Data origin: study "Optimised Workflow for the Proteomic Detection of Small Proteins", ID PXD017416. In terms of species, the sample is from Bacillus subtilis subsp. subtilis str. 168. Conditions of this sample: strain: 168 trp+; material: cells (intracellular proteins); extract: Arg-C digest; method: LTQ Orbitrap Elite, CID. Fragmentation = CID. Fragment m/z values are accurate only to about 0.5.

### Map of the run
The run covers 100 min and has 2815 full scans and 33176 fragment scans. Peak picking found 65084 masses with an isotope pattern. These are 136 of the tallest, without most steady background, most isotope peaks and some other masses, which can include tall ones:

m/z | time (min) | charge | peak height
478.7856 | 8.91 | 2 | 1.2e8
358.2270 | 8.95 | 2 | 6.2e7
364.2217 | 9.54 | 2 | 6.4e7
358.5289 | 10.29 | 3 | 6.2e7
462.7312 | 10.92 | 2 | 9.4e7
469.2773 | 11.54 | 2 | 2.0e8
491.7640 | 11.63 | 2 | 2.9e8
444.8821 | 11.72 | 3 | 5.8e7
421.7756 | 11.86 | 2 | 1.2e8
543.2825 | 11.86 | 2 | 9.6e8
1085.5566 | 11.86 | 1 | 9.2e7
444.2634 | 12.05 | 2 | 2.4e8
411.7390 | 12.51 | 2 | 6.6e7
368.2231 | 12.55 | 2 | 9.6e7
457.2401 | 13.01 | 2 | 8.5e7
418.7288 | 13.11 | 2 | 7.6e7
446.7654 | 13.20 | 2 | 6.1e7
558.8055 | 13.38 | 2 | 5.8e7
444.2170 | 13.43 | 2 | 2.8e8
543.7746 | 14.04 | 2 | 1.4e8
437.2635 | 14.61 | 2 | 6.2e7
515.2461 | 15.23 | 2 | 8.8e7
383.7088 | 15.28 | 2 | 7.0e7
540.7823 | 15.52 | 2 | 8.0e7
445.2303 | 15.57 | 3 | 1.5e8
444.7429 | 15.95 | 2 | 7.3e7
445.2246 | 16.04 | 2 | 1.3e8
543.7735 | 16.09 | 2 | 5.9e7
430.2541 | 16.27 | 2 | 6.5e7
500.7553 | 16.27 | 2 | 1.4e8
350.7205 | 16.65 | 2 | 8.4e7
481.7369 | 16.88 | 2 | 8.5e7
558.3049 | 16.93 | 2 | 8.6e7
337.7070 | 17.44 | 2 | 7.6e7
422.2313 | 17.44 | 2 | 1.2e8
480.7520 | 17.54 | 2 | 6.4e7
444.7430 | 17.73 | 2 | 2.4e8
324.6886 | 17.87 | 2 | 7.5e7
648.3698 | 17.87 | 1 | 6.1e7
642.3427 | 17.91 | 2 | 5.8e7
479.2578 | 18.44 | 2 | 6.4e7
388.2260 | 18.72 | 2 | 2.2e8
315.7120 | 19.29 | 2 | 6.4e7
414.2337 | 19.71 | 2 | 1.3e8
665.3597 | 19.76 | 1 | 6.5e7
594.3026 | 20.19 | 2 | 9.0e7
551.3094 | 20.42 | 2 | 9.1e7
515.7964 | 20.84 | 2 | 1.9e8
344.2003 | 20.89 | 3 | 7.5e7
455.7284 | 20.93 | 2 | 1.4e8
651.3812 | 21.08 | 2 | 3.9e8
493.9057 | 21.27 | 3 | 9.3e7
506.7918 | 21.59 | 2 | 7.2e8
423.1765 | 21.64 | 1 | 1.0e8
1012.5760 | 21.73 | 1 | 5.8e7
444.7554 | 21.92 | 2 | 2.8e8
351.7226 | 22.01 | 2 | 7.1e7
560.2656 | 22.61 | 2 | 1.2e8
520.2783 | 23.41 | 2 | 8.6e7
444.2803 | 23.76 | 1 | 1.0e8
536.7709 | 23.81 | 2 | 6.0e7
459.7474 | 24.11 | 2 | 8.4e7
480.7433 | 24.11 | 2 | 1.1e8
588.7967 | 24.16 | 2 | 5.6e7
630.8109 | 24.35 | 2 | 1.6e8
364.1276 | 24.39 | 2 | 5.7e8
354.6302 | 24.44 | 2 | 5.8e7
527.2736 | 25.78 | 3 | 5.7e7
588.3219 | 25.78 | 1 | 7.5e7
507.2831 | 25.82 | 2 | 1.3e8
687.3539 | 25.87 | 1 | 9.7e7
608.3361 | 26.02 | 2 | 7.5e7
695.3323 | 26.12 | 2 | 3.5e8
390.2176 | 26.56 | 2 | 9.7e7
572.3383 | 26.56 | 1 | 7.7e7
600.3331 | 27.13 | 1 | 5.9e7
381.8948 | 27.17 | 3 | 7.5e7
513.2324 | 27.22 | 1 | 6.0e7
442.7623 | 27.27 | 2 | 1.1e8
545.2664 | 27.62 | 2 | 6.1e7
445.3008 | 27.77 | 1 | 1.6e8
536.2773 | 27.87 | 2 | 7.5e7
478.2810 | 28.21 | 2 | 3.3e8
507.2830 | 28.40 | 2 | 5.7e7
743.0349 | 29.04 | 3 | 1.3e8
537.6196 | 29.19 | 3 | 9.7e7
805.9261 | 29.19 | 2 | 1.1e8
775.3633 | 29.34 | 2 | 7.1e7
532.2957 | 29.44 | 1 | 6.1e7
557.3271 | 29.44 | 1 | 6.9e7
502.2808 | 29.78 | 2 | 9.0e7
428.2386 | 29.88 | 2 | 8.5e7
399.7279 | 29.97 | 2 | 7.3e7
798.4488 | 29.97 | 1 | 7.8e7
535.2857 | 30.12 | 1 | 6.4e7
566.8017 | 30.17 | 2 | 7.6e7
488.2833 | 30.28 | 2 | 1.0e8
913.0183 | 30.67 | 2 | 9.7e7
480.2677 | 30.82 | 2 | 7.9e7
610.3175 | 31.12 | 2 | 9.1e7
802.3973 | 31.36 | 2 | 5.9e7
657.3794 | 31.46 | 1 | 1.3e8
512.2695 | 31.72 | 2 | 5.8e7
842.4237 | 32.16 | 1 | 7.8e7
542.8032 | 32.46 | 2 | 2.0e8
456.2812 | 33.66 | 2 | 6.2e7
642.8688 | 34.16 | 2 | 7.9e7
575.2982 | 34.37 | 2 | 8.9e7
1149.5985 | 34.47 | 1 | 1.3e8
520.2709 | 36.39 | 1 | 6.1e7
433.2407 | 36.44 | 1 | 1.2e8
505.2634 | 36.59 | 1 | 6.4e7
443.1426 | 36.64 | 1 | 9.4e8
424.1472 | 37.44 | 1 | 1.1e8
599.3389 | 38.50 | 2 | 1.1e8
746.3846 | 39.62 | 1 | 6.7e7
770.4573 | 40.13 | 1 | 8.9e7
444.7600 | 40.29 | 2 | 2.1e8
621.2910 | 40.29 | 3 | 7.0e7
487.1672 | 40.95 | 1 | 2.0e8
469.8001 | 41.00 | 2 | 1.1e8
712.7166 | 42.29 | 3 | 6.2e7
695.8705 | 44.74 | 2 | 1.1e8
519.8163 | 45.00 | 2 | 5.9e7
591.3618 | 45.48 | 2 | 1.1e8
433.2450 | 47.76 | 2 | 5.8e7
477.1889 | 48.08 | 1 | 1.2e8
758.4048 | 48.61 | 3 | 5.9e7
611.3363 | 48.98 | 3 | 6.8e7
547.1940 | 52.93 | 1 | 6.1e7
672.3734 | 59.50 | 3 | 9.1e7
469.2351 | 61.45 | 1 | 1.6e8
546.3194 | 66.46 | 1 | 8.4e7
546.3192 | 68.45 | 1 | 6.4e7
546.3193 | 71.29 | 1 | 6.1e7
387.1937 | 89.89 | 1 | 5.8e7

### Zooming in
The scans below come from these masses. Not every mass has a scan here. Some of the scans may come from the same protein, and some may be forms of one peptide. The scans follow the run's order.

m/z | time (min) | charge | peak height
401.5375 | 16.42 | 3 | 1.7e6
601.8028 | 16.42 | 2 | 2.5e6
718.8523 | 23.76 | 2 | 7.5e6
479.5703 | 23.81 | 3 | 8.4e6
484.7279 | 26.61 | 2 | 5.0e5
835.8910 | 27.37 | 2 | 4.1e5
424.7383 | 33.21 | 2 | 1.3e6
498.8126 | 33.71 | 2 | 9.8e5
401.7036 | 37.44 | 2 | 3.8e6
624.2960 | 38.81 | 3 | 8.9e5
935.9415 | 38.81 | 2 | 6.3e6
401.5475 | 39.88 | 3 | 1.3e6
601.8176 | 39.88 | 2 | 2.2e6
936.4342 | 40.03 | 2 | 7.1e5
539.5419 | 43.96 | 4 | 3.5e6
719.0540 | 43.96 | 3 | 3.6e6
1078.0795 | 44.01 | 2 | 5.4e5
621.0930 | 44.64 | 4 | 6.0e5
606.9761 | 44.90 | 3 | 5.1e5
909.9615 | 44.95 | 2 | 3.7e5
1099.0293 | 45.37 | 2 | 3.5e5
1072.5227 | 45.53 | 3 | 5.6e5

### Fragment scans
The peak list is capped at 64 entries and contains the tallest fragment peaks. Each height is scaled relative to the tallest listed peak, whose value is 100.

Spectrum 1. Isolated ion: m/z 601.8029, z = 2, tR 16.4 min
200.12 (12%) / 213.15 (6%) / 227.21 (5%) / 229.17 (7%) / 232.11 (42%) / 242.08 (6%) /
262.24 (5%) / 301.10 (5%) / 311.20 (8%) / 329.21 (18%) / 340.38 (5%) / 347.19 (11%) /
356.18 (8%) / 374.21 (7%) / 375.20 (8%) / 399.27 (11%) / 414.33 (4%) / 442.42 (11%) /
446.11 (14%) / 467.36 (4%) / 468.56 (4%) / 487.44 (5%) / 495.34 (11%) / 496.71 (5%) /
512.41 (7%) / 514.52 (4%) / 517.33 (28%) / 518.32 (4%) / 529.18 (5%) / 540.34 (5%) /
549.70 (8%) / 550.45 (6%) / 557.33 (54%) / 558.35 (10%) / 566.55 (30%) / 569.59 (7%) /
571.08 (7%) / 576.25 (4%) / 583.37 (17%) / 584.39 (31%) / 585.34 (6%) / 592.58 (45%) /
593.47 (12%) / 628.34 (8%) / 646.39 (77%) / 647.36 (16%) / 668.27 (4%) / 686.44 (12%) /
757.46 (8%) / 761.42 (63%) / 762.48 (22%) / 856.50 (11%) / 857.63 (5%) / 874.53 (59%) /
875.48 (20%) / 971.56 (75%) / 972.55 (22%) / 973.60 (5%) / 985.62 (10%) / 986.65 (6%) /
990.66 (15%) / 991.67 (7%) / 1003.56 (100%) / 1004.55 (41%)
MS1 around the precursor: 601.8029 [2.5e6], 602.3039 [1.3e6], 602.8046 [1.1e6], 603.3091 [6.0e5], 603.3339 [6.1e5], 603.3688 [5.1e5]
Best match: AKELDEAVDGR
Confidence: 99%
Other candidates: none close
Source protein: Glutamyl-tRNA(Gln) amidotransferase subunit A (gatA, O06491)
Annotated peaks: b2 at 200.12 | y2 at 232.11 | b3-H2O at 311.20 | b3 at 329.21 | y3 at 347.19 | a4 at 414.33 | b4 at 442.42 | y5 at 517.33 | y5 isotope at 518.32 | b5-NH3 at 540.34 | b5 at 557.33 | b5 isotope at 558.35 | y10++ at 566.55 | precursor-H2O++ at 592.58 | y6-H2O at 628.34 | y6 at 646.39 | y6 isotope at 647.36 | b6 at 686.44 | b7 at 757.46 | y7 at 761.42 | y7 isotope at 762.48 | b8 at 856.50 | b8 isotope at 857.63 | y8 at 874.53 | y8 isotope at 875.48 | b9 at 971.56 | b9 isotope at 972.55 | y9 at 1003.56 | y9 isotope at 1004.55

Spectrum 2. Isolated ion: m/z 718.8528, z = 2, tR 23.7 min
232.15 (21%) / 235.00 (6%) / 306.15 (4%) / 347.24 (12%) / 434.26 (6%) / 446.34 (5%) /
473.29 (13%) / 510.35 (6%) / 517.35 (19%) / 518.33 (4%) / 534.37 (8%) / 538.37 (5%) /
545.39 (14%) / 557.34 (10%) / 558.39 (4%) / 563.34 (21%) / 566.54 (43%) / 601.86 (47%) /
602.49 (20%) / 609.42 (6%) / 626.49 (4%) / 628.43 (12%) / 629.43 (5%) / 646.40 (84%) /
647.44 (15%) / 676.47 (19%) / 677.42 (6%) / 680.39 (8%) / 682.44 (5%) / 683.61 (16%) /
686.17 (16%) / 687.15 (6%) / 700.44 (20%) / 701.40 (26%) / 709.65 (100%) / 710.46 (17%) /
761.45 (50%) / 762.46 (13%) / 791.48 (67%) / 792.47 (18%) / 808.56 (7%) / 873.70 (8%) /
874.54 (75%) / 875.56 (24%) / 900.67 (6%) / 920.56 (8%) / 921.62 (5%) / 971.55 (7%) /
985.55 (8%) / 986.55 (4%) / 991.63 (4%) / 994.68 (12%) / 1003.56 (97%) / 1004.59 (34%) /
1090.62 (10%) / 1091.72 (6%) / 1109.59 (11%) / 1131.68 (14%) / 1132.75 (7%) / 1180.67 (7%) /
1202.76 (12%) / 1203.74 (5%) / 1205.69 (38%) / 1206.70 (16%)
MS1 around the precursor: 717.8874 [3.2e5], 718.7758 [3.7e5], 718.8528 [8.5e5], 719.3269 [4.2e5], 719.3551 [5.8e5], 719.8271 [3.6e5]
Against scan 1, this peptide measures about 234.10 Da heavier. Shared peaks include that scan's y2, y3, y5, y6, y7, y8, y9 and y10++. Shifted by that mass: that scan's b2 to 434.26 (b4 here), b3 to 563.34 (b5 here), b4 to 676.47 (b6 here), b5 to 791.48 (b7 here), b6 to 920.56 (b8 here).
Best match: AYAKELDEAVDGR
Confidence: 99%
Other candidates: none close
Source protein: Glutamyl-tRNA(Gln) amidotransferase subunit A (gatA, O06491)
Annotated peaks: y2 at 232.15 | b3 at 306.15 | y3 at 347.24 | b4 at 434.26 | y4 at 446.34 | y5 at 517.35 | y5 isotope at 518.33 | b5-H2O at 545.39 | y10-H2O++ at 557.34 | b5 at 563.34 | y10++ at 566.54 | y11++ at 601.86 | y6-H2O at 628.43 | y6 at 646.40 | y6 isotope at 647.44 | b6 at 676.47 | b6 isotope at 677.42 | y12++ at 683.61 | precursor-H2O++ at 709.65 | y7 at 761.45 | y7 isotope at 762.46 | b7 at 791.48 | b7 isotope at 792.47 | y8 at 874.54 | y8 isotope at 875.56 | b8 at 920.56 | b8 isotope at 921.62 | y9-H2O at 985.55 | b9 at 991.63 | y9 at 1003.56 | y9 isotope at 1004.59 | b10 at 1090.62 | b10 isotope at 1091.72 | y10 at 1131.68 | y10 isotope at 1132.75 | y11 at 1202.76 | y11 isotope at 1203.74 | b11 at 1205.69 | b11 isotope at 1206.70

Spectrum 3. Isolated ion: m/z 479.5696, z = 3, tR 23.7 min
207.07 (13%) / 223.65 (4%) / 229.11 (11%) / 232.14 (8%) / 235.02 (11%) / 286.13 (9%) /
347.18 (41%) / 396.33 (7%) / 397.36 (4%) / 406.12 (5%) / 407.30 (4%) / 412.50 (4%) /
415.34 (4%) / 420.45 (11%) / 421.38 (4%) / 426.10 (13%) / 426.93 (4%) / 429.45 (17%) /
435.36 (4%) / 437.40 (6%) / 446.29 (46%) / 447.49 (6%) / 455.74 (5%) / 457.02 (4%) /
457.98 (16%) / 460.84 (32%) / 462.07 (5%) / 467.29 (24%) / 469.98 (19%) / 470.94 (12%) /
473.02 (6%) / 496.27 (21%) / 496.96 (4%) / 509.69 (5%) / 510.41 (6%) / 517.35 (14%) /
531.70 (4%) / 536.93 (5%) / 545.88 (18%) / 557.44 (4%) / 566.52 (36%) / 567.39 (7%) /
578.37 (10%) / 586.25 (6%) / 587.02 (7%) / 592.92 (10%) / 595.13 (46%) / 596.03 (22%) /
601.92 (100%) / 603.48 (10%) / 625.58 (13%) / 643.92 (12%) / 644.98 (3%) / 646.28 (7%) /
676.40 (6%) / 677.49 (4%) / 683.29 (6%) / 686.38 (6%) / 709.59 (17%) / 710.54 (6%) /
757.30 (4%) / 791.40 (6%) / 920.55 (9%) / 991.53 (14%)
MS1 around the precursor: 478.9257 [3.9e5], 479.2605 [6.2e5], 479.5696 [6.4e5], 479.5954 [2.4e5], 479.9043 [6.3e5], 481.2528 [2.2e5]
The same neutral mass as scan 2, in a different charge state and at about the same time. Recurring here: scan 2's y2, y3, y4, y5, y6, y10++, y11++ and y12++.
Best match: AYAKELDEAVDGR
Confidence: 99%
Other candidates: none close
Source protein: Glutamyl-tRNA(Gln) amidotransferase subunit A (gatA, O06491)
Annotated peaks: a2 at 207.07 | y4++ at 223.65 | y2 at 232.14 | b2 at 235.02 | y3 at 347.18 | b7++ at 396.33 | y4 at 446.29 | y4 isotope at 447.49 | b8++ at 460.84 | b9++ at 496.27 | y5 at 517.35 | b10++ at 545.88 | y10++ at 566.52 | y11-H2O++ at 592.92 | y11++ at 601.92 | b11++ at 603.48 | y6 at 646.28 | b6 at 676.40 | y12++ at 683.29 | b7 at 791.40 | b8 at 920.55 | b9 at 991.53

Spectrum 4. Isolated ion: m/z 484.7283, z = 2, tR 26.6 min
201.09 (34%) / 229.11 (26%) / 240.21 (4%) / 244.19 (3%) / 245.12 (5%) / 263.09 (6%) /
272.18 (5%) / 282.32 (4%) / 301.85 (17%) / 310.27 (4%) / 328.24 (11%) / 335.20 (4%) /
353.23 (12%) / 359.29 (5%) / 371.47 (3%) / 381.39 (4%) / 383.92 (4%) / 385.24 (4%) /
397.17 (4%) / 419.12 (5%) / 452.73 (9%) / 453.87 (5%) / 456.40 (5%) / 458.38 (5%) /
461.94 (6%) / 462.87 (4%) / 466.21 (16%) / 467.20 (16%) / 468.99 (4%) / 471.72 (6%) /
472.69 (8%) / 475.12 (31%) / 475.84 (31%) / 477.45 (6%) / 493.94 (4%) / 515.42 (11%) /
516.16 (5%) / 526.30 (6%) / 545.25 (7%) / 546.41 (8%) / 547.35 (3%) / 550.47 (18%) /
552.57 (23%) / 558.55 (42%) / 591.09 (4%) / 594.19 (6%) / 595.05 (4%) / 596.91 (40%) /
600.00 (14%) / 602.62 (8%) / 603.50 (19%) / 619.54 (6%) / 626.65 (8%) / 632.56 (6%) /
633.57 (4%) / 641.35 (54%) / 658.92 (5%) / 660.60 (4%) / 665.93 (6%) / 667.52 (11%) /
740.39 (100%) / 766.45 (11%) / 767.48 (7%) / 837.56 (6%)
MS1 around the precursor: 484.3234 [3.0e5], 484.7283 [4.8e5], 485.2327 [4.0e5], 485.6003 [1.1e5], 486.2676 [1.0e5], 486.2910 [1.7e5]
Best match: DLVDESYK
Confidence: 95%
Other candidates: none close
Source protein: Glutamyl-tRNA(Gln) amidotransferase subunit A (gatA, O06491)
Annotated peaks: a2 at 201.09 | b2 at 229.11 | b3 at 328.24 | y3 at 397.17 | precursor-H2O++ at 475.84 | y4 at 526.30 | y5 at 641.35 | y6 at 740.39

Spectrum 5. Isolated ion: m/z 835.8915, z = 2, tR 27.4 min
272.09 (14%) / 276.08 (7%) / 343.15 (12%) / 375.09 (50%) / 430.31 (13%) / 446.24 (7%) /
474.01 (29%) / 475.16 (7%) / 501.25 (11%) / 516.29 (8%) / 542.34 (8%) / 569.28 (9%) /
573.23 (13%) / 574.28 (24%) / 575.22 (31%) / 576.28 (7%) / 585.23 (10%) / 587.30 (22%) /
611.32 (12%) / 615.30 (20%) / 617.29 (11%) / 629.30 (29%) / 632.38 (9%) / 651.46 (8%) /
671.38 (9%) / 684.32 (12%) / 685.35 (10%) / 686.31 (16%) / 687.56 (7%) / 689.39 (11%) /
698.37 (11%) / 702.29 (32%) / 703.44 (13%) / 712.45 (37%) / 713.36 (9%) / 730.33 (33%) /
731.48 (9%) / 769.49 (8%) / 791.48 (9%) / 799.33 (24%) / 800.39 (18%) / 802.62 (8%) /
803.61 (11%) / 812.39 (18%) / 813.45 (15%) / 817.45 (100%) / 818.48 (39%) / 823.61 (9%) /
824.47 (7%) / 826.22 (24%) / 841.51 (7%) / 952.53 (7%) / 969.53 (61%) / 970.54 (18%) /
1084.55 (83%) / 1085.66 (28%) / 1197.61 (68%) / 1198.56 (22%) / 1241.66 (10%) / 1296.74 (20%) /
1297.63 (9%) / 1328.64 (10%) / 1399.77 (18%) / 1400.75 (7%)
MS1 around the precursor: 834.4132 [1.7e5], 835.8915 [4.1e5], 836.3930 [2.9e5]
Best match: C(cam)DVVLDQPENASAPR
Confidence: 99%
Other candidates: none close
Source protein: Uncharacterized protein YwdI (ywdI, P39617)
Annotated peaks: y2 at 272.09 | b2 at 276.08 | y3 at 343.15 | b3 at 375.09 | y4 at 430.31 | a4 at 446.24 | y5 at 501.25 | b5-H2O at 569.28 | b5 at 587.30 | y6 at 615.30 | b6-H2O at 684.32 | y13++ at 698.37 | b6 at 702.29 | b6 isotope at 703.44 | b7-H2O at 812.39 | y8 at 841.51 | y9-NH3 at 952.53 | y9 at 969.53 | y9 isotope at 970.54 | y10 at 1084.55 | y10 isotope at 1085.66 | y11 at 1197.61 | y11 isotope at 1198.56 | b11 at 1241.66 | y12 at 1296.74 | y12 isotope at 1297.63 | b12 at 1328.64 | b13 at 1399.77 | b13 isotope at 1400.75

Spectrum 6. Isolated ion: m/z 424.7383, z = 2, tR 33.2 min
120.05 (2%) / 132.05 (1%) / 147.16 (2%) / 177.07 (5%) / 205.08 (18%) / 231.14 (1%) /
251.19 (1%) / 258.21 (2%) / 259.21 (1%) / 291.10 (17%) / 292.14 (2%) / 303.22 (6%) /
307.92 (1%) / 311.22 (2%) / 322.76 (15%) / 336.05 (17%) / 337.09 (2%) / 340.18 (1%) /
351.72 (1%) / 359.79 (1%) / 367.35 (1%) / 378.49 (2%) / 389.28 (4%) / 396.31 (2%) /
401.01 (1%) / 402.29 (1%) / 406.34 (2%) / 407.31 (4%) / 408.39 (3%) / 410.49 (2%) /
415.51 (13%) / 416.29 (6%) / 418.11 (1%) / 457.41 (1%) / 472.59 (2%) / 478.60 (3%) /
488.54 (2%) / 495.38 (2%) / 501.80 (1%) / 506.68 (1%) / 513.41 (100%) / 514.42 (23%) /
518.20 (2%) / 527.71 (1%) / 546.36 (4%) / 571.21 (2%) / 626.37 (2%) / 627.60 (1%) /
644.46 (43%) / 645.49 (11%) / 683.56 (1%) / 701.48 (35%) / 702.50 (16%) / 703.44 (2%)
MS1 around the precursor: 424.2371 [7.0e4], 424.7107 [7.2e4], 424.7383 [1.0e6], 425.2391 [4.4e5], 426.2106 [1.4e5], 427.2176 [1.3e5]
Best match: FGMPIGVK
Confidence: 99%
Other candidates: none close
Source protein: Glutamyl-tRNA(Gln) amidotransferase subunit A (gatA, O06491)
Annotated peaks: a2 at 177.07 | b2 at 205.08 | y3 at 303.22 | y6++ at 322.76 | b3 at 336.05 | precursor-H2O++ at 415.51 | y5-H2O at 495.38 | y5 at 513.41 | y5 isotope at 514.42 | b5 at 546.36 | y6-H2O at 626.37 | y6 at 644.46 | y6 isotope at 645.49 | y7 at 701.48

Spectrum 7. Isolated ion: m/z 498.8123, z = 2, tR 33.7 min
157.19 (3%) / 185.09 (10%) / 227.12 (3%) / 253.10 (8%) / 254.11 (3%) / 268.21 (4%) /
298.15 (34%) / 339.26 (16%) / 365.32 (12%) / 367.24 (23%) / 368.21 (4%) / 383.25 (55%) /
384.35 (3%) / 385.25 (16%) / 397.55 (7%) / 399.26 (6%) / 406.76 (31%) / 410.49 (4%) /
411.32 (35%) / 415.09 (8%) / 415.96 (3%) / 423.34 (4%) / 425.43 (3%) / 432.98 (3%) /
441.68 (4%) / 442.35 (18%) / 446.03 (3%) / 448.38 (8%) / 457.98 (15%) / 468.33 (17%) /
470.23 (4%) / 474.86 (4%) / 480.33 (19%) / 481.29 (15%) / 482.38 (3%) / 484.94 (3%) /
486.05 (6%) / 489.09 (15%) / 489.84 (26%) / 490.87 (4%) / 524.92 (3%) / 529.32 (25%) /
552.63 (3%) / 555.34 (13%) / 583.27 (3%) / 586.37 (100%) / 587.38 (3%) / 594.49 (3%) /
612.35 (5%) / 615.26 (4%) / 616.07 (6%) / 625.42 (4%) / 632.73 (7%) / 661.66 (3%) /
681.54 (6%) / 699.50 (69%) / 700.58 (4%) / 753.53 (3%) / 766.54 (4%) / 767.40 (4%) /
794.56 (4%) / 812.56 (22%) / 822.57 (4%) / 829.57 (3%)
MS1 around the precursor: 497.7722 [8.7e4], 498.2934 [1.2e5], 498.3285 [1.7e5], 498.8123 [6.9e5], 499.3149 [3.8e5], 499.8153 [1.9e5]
Best match: ALIIGSGPIR
Confidence: 99%
Other candidates: none close
Source protein: Carbamoyl phosphate synthase arginine-specific large chain (carB, P18185)
Annotated peaks: b2 at 185.09 | b3 at 298.15 | y3-H2O at 367.24 | a4 at 383.25 | y3 at 385.25 | y8++ at 406.76 | b4 at 411.32 | y4 at 442.35 | b5 at 468.33 | precursor-H2O++ at 489.84 | y5 at 529.32 | b6 at 555.34 | y6 at 586.37 | y6 isotope at 587.38 | b7 at 612.35 | y7 at 699.50 | y7 isotope at 700.58 | y8 at 812.56 | b9 at 822.57

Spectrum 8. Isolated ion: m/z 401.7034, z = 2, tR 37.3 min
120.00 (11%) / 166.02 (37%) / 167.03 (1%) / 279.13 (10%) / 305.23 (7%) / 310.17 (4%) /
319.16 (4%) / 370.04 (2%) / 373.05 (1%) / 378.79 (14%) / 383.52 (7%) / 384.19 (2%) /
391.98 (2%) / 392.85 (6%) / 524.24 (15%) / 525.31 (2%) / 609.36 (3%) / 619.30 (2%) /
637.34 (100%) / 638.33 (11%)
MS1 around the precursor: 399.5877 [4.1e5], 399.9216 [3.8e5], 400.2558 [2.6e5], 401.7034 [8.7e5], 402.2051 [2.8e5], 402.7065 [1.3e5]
Best match: SEHGLLF
Confidence: 90%
Other candidates: none close
Source protein: Glutamyl-tRNA(Gln) amidotransferase subunit A (gatA, O06491)
Annotated peaks: F immonium at 120.00 | y1 at 166.02 | y2 at 279.13 | b6++ at 319.16 | precursor-H2O++ at 392.85 | b5 at 524.24 | b5 isotope at 525.31 | a6 at 609.36 | b6-H2O at 619.30 | b6 at 637.34 | b6 isotope at 638.33

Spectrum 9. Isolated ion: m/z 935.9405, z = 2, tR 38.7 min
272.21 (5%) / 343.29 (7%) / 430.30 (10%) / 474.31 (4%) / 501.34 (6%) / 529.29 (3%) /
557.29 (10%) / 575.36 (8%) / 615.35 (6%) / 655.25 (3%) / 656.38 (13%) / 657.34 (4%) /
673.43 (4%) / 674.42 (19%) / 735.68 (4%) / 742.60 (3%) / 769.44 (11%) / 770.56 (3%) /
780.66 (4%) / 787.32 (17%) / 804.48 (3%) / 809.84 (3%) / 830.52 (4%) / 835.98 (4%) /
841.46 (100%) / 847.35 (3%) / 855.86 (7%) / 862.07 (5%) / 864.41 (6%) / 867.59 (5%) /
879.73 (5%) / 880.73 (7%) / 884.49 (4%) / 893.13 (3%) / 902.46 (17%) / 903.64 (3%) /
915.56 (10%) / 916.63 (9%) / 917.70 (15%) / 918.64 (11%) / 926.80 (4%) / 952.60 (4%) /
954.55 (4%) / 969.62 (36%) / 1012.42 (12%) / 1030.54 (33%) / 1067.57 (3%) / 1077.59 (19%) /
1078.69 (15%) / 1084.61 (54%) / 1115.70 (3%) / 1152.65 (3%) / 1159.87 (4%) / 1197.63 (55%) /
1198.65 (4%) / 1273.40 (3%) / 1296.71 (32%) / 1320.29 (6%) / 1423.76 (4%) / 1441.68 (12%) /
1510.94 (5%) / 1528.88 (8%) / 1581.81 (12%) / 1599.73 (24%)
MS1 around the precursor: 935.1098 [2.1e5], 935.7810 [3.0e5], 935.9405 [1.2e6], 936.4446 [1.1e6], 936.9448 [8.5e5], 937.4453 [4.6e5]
Compared with scan 5, the neutral mass is about 200.10 Da heavier. Recurring here: scan 5's y4, y5, y6, y8, y9, y10, y11 and y12. Moved by the same mass: scan 5's b3 to 575.36 (b5 here), b5 to 787.32 (b7 here), b6 to 902.46 (b8 here), b11 to 1441.68 (b13 here), b12 to 1528.88 (b14 here).
Best match: SLC(cam)DVVLDQPENASAPR
Confidence: 90%
Other candidates: none close
Source protein: Uncharacterized protein YwdI (ywdI, P39617)
Annotated peaks: y2 at 272.21 | y4 at 430.30 | y5 at 501.34 | b5-H2O at 557.29 | b5 at 575.36 | y6 at 615.35 | b6-H2O at 656.38 | b6 at 674.42 | b7-H2O at 769.44 | b7-H2O isotope at 770.56 | b7 at 787.32 | y15++ at 835.98 | y8 at 841.46 | b8-H2O at 884.49 | b8 at 902.46 | b8 isotope at 903.64 | y9 at 969.62 | b9-H2O at 1012.42 | b9 at 1030.54 | y10-NH3 at 1067.57 | y10 at 1084.61 | y11 at 1197.63 | y11 isotope at 1198.65 | y12 at 1296.71 | b13-H2O at 1423.76 | b13 at 1441.68 | y14 at 1510.94 | b14 at 1528.88 | b15-H2O at 1581.81 | b15 at 1599.73

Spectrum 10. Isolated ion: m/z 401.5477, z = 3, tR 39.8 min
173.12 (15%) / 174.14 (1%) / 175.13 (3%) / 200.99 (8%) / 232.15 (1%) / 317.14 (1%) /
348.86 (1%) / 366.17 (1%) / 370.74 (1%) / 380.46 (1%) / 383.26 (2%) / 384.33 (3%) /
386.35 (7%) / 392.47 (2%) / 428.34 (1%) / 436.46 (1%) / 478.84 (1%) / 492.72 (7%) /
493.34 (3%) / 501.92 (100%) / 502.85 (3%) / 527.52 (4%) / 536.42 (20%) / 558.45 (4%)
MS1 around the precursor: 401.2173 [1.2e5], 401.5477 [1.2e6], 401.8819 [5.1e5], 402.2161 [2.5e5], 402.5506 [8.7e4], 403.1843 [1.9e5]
Best match: SLFDHKITEL
Confidence: 99%
Other candidates: none close
Source protein: Glutamyl-tRNA(Gln) amidotransferase subunit A (gatA, O06491)
Annotated peaks: a2 at 173.12 | b2 at 200.99 | y8-H2O++ at 492.72 | y8++ at 501.92 | b9++ at 536.42 | y9++ at 558.45

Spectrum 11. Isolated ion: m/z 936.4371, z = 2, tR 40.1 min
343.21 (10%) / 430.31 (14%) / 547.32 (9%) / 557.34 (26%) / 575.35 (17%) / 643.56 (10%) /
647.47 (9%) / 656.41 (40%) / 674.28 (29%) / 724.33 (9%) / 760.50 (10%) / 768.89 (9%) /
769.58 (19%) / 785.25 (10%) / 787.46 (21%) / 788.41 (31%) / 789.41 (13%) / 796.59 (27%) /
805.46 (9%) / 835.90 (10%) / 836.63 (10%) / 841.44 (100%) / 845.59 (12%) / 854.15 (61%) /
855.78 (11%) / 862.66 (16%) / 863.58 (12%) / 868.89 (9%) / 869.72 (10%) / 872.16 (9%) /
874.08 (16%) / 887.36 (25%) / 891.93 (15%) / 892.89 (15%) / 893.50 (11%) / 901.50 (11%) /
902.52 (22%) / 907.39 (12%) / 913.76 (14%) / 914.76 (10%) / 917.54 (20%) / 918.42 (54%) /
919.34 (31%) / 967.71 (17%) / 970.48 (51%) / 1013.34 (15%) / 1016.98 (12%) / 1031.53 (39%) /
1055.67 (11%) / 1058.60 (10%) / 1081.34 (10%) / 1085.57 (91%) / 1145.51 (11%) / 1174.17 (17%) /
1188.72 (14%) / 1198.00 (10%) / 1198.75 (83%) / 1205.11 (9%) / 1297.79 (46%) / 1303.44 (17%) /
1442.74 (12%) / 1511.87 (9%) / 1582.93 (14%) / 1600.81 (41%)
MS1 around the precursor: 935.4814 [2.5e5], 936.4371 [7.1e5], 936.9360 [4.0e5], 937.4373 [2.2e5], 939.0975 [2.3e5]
Compared with scan 9, the neutral mass is about 0.99 Da heavier. Recurring here: scan 9's b5, b6, b7, b8, y4 and y8.
Best match: SLC(cam)DVVLDQ(deam)PENASAPR
Confidence: 99%
Other candidates: none close
Source protein: Uncharacterized protein YwdI (ywdI, P39617)
Annotated peaks: b3-H2O or y3 at 343.21 | y4 at 430.31 | a5 at 547.32 | b5-H2O at 557.34 | b5 at 575.35 | b6-H2O at 656.41 | b6 at 674.28 | b7 at 787.46 | y15++ at 836.63 | y8 at 841.44 | b8 at 902.52 | y9 at 970.48 | b9 at 1031.53 | y10 at 1085.57 | y11 at 1198.75 | y12 at 1297.79 | b13 at 1442.74 | y14 at 1511.87 | b15 at 1600.81

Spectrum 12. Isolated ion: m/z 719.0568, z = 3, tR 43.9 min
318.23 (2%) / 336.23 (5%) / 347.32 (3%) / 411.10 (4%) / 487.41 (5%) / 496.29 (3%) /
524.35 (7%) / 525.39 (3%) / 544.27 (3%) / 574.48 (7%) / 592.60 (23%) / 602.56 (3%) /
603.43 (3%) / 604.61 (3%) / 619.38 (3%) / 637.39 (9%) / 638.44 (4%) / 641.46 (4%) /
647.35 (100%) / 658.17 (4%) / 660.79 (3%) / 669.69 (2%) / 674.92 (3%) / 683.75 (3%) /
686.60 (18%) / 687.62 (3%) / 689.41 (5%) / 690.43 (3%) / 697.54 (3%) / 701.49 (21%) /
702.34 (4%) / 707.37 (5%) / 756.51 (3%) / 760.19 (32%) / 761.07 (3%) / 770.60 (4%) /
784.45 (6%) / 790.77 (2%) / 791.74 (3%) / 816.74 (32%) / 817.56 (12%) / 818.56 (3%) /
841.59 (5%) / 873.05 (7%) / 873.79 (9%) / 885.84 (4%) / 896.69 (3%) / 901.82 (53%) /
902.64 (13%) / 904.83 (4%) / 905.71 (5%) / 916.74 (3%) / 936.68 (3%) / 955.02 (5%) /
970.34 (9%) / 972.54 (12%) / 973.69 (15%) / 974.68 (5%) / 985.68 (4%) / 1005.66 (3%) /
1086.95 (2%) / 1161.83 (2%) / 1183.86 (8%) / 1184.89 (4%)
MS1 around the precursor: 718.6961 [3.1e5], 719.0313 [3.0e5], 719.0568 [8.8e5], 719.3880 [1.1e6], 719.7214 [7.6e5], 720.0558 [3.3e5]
Best match: SEHGLLFGMPIGVKDNIVTK
Confidence: 99%
Other candidates: none close
Source protein: Glutamyl-tRNA(Gln) amidotransferase subunit A (gatA, O06491)
Annotated peaks: b3-H2O at 336.23 | y3 at 347.32 | b5 at 524.35 | b5 isotope at 525.39 | y5 at 574.48 | y11++ at 592.60 | b6-H2O at 619.38 | b6 at 637.39 | b6 isotope at 638.44 | y18+++ at 647.35 | y13++ at 686.60 | y6 at 689.41 | y14++ at 760.19 | b7 at 784.45 | y15++ at 816.74 | y7 at 817.56 | y7 isotope at 818.56 | b8 at 841.59 | y16++ at 873.05 | y17++ at 901.82 | y8 at 916.74 | y18++ at 970.34 | b9 at 972.54 | y9 at 973.69 | y9 isotope at 974.68 | y11 at 1183.86 | y11 isotope at 1184.89

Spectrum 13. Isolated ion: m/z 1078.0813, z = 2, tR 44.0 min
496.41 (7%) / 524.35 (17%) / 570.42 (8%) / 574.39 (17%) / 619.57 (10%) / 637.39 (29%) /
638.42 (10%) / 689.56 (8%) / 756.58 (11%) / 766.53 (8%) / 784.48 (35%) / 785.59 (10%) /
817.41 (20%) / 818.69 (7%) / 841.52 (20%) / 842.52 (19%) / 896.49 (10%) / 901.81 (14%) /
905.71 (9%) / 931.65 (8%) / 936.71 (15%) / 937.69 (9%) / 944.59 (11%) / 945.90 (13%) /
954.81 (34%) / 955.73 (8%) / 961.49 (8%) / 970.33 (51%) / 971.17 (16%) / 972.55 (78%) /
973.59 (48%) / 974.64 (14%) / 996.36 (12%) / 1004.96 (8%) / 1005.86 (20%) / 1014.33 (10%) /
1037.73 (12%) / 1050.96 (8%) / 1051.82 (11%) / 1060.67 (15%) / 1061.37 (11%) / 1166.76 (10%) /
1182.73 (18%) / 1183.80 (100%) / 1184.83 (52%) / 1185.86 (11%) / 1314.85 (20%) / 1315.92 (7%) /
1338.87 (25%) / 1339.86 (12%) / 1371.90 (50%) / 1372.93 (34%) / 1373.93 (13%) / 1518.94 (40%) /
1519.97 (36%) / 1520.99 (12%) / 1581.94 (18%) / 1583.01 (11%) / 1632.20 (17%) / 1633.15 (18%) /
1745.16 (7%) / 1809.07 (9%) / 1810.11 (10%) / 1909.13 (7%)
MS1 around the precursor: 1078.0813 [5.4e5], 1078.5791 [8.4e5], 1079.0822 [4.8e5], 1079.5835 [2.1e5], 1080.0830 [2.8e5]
The same neutral mass as scan 12, at another charge and at about the same time. Shared peaks include scan 12's b7, b8, b9, y5, y6, y11, y17++ and y18++.
Best match: SEHGLLFGMPIGVKDNIVTK
Confidence: 99%
Other candidates: none close
Source protein: Glutamyl-tRNA(Gln) amidotransferase subunit A (gatA, O06491)
Annotated peaks: a5 at 496.41 | b5 at 524.35 | y5 at 574.39 | b6 at 637.39 | b6 isotope at 638.42 | y6 at 689.56 | a7 at 756.58 | b7-H2O at 766.53 | b7 at 784.48 | b7 isotope at 785.59 | b8 at 841.52 | y17++ at 901.81 | a9 at 944.59 | b18++ at 954.81 | y18++ at 970.33 | b9 at 972.55 | y11-NH3 at 1166.76 | b11 at 1182.73 | y11 at 1183.80 | y11 isotope at 1184.83 | y12 at 1314.85 | y12 isotope at 1315.92 | b13 at 1338.87 | b13 isotope at 1339.86 | y13 at 1371.90 | y13 isotope at 1372.93 | y14 at 1518.94 | y14 isotope at 1519.97 | b15 at 1581.94 | b15 isotope at 1583.01 | y16 at 1745.16 | b17 at 1809.07 | b17 isotope at 1810.11

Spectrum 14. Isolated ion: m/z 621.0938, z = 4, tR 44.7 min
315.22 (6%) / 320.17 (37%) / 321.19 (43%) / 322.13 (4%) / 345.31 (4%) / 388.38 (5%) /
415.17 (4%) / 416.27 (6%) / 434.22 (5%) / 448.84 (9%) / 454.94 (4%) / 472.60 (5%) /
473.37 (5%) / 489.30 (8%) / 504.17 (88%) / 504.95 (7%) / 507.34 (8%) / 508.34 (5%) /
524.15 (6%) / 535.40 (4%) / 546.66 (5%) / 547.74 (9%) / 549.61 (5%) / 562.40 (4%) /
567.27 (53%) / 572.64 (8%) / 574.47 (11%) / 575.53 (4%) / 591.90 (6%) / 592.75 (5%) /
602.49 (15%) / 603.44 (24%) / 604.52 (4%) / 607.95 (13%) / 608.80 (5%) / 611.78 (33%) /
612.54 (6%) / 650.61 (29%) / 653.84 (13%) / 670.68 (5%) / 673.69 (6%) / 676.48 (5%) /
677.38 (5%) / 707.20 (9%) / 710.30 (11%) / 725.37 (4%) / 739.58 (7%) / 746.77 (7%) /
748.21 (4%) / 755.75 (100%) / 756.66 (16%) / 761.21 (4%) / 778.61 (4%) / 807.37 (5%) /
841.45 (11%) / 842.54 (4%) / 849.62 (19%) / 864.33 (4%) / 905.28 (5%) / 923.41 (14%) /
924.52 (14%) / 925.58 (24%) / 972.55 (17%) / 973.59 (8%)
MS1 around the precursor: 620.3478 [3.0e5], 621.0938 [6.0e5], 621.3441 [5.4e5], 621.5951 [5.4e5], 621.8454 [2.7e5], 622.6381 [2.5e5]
Relative to scan 12, the neutral mass is about 326.20 Da heavier. Shared peaks include that scan's b8 and b9. Moved by the same mass, divided by the ion's charge: that scan's y11++ to 755.75 (y14++ here), y13++ to 849.62 (y16++ here), y14++ to 923.41 (y17++ here).
Best match: SEHGLLFGMPIGVKDNIVTKGLR
Confidence: 99%
Other candidates: none close
Source protein: Glutamyl-tRNA(Gln) amidotransferase subunit A (gatA, O06491)
Annotated peaks: y3 at 345.31 | y4 at 473.37 | y14+++ at 504.17 | y15+++ at 547.74 | y5 at 574.47 | y5 isotope at 575.53 | b11++ at 591.90 | y12++ at 650.61 | y18+++ at 653.84 | y13++ at 707.20 | y20+++ at 710.30 | y14++ at 755.75 | b8 at 841.45 | b8 isotope at 842.54 | y16++ at 849.62 | y17++ at 923.41 | b9 at 972.55 | b9 isotope at 973.59

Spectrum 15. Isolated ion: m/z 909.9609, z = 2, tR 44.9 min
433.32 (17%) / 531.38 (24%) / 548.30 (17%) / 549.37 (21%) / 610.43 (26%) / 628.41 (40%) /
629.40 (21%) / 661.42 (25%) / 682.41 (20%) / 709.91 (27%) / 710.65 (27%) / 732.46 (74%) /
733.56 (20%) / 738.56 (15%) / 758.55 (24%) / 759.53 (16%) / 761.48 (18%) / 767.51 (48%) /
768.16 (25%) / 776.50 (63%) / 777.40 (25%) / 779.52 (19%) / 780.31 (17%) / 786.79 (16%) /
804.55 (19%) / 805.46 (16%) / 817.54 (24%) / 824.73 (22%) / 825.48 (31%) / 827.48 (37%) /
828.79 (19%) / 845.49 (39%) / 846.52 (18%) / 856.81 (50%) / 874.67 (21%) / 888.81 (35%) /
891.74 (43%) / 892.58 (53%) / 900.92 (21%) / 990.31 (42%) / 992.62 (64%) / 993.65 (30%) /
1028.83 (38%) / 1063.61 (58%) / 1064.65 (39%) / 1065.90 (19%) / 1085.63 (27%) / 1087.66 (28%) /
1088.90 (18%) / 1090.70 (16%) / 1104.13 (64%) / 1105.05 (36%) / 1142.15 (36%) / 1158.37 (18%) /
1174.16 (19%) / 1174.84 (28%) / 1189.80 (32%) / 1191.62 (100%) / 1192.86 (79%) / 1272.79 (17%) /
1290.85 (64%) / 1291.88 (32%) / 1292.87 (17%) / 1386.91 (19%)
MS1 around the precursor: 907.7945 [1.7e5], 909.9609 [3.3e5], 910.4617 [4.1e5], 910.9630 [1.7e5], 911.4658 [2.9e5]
Best match: AVDDKVQAFLALDEER
Confidence: 99%
Other candidates: none close
Source protein: Glutamyl-tRNA(Gln) amidotransferase subunit A (gatA, O06491)
Annotated peaks: y3 at 433.32 | y4 at 548.30 | b6-H2O at 610.43 | b6 at 628.41 | b6 isotope at 629.40 | y5 at 661.42 | y12++ at 709.91 | y6 at 732.46 | y6 isotope at 733.56 | b14++ or y13-H2O++ at 758.55 | y13++ at 767.51 | b8 at 827.48 | y7 at 845.49 | y7 isotope at 846.52 | y15++ at 874.67 | precursor-H2O++ at 900.92 | y8 at 992.62 | y8 isotope at 993.65 | y9 at 1063.61 | y9 isotope at 1064.65 | b10 at 1087.66 | y10 at 1191.62 | y11 at 1290.85 | y11 isotope at 1291.88 | b13 at 1386.91

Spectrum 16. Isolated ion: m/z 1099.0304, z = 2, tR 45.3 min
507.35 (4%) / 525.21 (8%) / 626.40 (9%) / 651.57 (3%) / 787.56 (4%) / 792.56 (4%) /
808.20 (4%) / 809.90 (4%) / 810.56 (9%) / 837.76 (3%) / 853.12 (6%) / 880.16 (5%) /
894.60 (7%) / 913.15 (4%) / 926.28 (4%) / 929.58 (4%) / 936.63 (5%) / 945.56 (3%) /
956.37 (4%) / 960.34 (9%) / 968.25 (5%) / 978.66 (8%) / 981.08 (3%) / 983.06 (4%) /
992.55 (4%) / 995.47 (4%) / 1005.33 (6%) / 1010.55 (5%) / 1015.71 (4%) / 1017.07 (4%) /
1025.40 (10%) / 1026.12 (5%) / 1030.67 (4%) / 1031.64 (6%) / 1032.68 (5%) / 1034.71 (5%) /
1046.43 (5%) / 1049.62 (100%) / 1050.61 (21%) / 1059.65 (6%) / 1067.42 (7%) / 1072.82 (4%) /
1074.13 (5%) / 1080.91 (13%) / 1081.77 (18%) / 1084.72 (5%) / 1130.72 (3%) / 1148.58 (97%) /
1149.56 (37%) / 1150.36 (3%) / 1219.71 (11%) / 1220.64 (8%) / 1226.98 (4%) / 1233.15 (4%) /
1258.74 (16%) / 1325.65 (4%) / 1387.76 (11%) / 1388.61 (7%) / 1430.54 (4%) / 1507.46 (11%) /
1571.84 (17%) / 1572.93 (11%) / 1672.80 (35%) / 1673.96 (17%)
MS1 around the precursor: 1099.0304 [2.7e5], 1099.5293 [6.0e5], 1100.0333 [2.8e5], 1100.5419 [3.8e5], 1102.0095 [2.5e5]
Best match: IQPSVTPSPAAPPSTDQLMME
Confidence: 90%
Other candidates: none close
Source protein: Uncharacterized protein YwdI (ywdI, P39617)
Annotated peaks: b5-H2O at 507.35 | b5 at 525.21 | b6 at 626.40 | b8-H2O at 792.56 | b8 at 810.56 | b10 at 978.66 | b11-H2O at 1031.64 | b11 at 1049.62 | b11 isotope at 1050.61 | y10 at 1148.58 | y10 isotope at 1149.56 | y11 at 1219.71 | y11 isotope at 1220.64 | y13 at 1387.76 | y13 isotope at 1388.61 | y15 at 1571.84 | y15 isotope at 1572.93 | y16 at 1672.80 | y16 isotope at 1673.96

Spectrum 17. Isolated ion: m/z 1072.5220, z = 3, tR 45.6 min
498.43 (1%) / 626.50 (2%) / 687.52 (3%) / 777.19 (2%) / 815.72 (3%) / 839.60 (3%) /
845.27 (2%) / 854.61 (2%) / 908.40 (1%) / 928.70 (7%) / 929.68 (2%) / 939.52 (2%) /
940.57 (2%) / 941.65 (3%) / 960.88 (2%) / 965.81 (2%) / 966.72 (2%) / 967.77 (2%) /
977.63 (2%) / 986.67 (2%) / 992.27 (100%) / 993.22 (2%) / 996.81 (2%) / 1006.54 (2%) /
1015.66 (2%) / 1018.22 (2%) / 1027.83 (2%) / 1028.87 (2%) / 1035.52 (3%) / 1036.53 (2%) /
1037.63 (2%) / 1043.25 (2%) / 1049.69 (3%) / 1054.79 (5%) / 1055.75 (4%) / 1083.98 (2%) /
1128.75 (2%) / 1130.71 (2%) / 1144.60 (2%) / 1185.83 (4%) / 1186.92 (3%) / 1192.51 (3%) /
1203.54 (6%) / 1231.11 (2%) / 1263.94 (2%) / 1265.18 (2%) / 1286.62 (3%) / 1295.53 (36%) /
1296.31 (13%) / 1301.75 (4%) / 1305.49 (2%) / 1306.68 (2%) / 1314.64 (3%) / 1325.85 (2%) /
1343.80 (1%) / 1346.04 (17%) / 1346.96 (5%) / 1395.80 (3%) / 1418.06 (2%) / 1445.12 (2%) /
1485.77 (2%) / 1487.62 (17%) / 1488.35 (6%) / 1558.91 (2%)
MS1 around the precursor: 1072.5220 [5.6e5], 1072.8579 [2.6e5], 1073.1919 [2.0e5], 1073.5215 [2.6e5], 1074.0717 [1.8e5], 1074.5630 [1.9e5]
Best match: IQPSVTPSPAAPPSTDQ(deam)LMMEKMMGSAGLNK
Confidence: 75%
Other candidates: none close
Source protein: Uncharacterized protein YwdI (ywdI, P39617), if the peptide is right
Annotated peaks: b6 at 626.50 | y29+++ at 992.27 | y19++ at 1035.52 | b11 at 1049.69 | y20++ at 1083.98 | y23++ at 1203.54 | y25-H2O++ at 1286.62 | y25++ at 1295.53 | y26++ at 1346.04 | y27++ at 1395.80 | y29++ at 1487.62

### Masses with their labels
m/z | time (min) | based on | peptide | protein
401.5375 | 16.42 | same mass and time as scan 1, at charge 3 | AKELDEAVDGR | gatA
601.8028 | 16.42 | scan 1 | AKELDEAVDGR | gatA
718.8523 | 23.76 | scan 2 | AYAKELDEAVDGR | gatA
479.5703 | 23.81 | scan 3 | AYAKELDEAVDGR | gatA
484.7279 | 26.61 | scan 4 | DLVDESYK | gatA
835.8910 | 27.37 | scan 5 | C(cam)DVVLDQPENASAPR | ywdI
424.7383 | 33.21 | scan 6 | FGMPIGVK | gatA
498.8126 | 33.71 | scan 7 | ALIIGSGPIR | carB
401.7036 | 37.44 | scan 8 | SEHGLLF | gatA
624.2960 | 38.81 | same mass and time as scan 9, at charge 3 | SLC(cam)DVVLDQPENASAPR | ywdI
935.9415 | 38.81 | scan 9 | SLC(cam)DVVLDQPENASAPR | ywdI
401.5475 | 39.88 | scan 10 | SLFDHKITEL | gatA
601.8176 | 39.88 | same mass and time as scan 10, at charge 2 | SLFDHKITEL | gatA
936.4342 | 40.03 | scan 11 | SLC(cam)DVVLDQ(deam)PENASAPR | ywdI
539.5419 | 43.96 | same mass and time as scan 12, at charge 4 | SEHGLLFGMPIGVKDNIVTK | gatA
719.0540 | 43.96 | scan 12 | SEHGLLFGMPIGVKDNIVTK | gatA
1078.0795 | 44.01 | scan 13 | SEHGLLFGMPIGVKDNIVTK | gatA
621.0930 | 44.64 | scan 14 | SEHGLLFGMPIGVKDNIVTKGLR | gatA
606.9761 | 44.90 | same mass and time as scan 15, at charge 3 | AVDDKVQAFLALDEER | gatA
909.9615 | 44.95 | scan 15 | AVDDKVQAFLALDEER | gatA
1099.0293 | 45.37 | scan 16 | IQPSVTPSPAAPPSTDQLMME | ywdI
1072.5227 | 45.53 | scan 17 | IQPSVTPSPAAPPSTDQ(deam)LMMEKMMGSAGLNK (uncertain) | ywdI, if the peptide is right

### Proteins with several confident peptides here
- Scans 1, 2, 3, 4, 6, 8, 10, 12, 13, 14 and 15: 9 peptides of Glutamyl-tRNA(Gln) amidotransferase subunit A (gatA, O06491). These scans cover residues 2-11, 24-31, 35-50 and 53-88 of its 485 residues.
- Scans 5, 9, 11 and 16: 3 peptides of Uncharacterized protein YwdI (ywdI, P39617). These scans cover residues 37-74 of its 105 residues. Scan 17 may belong here too.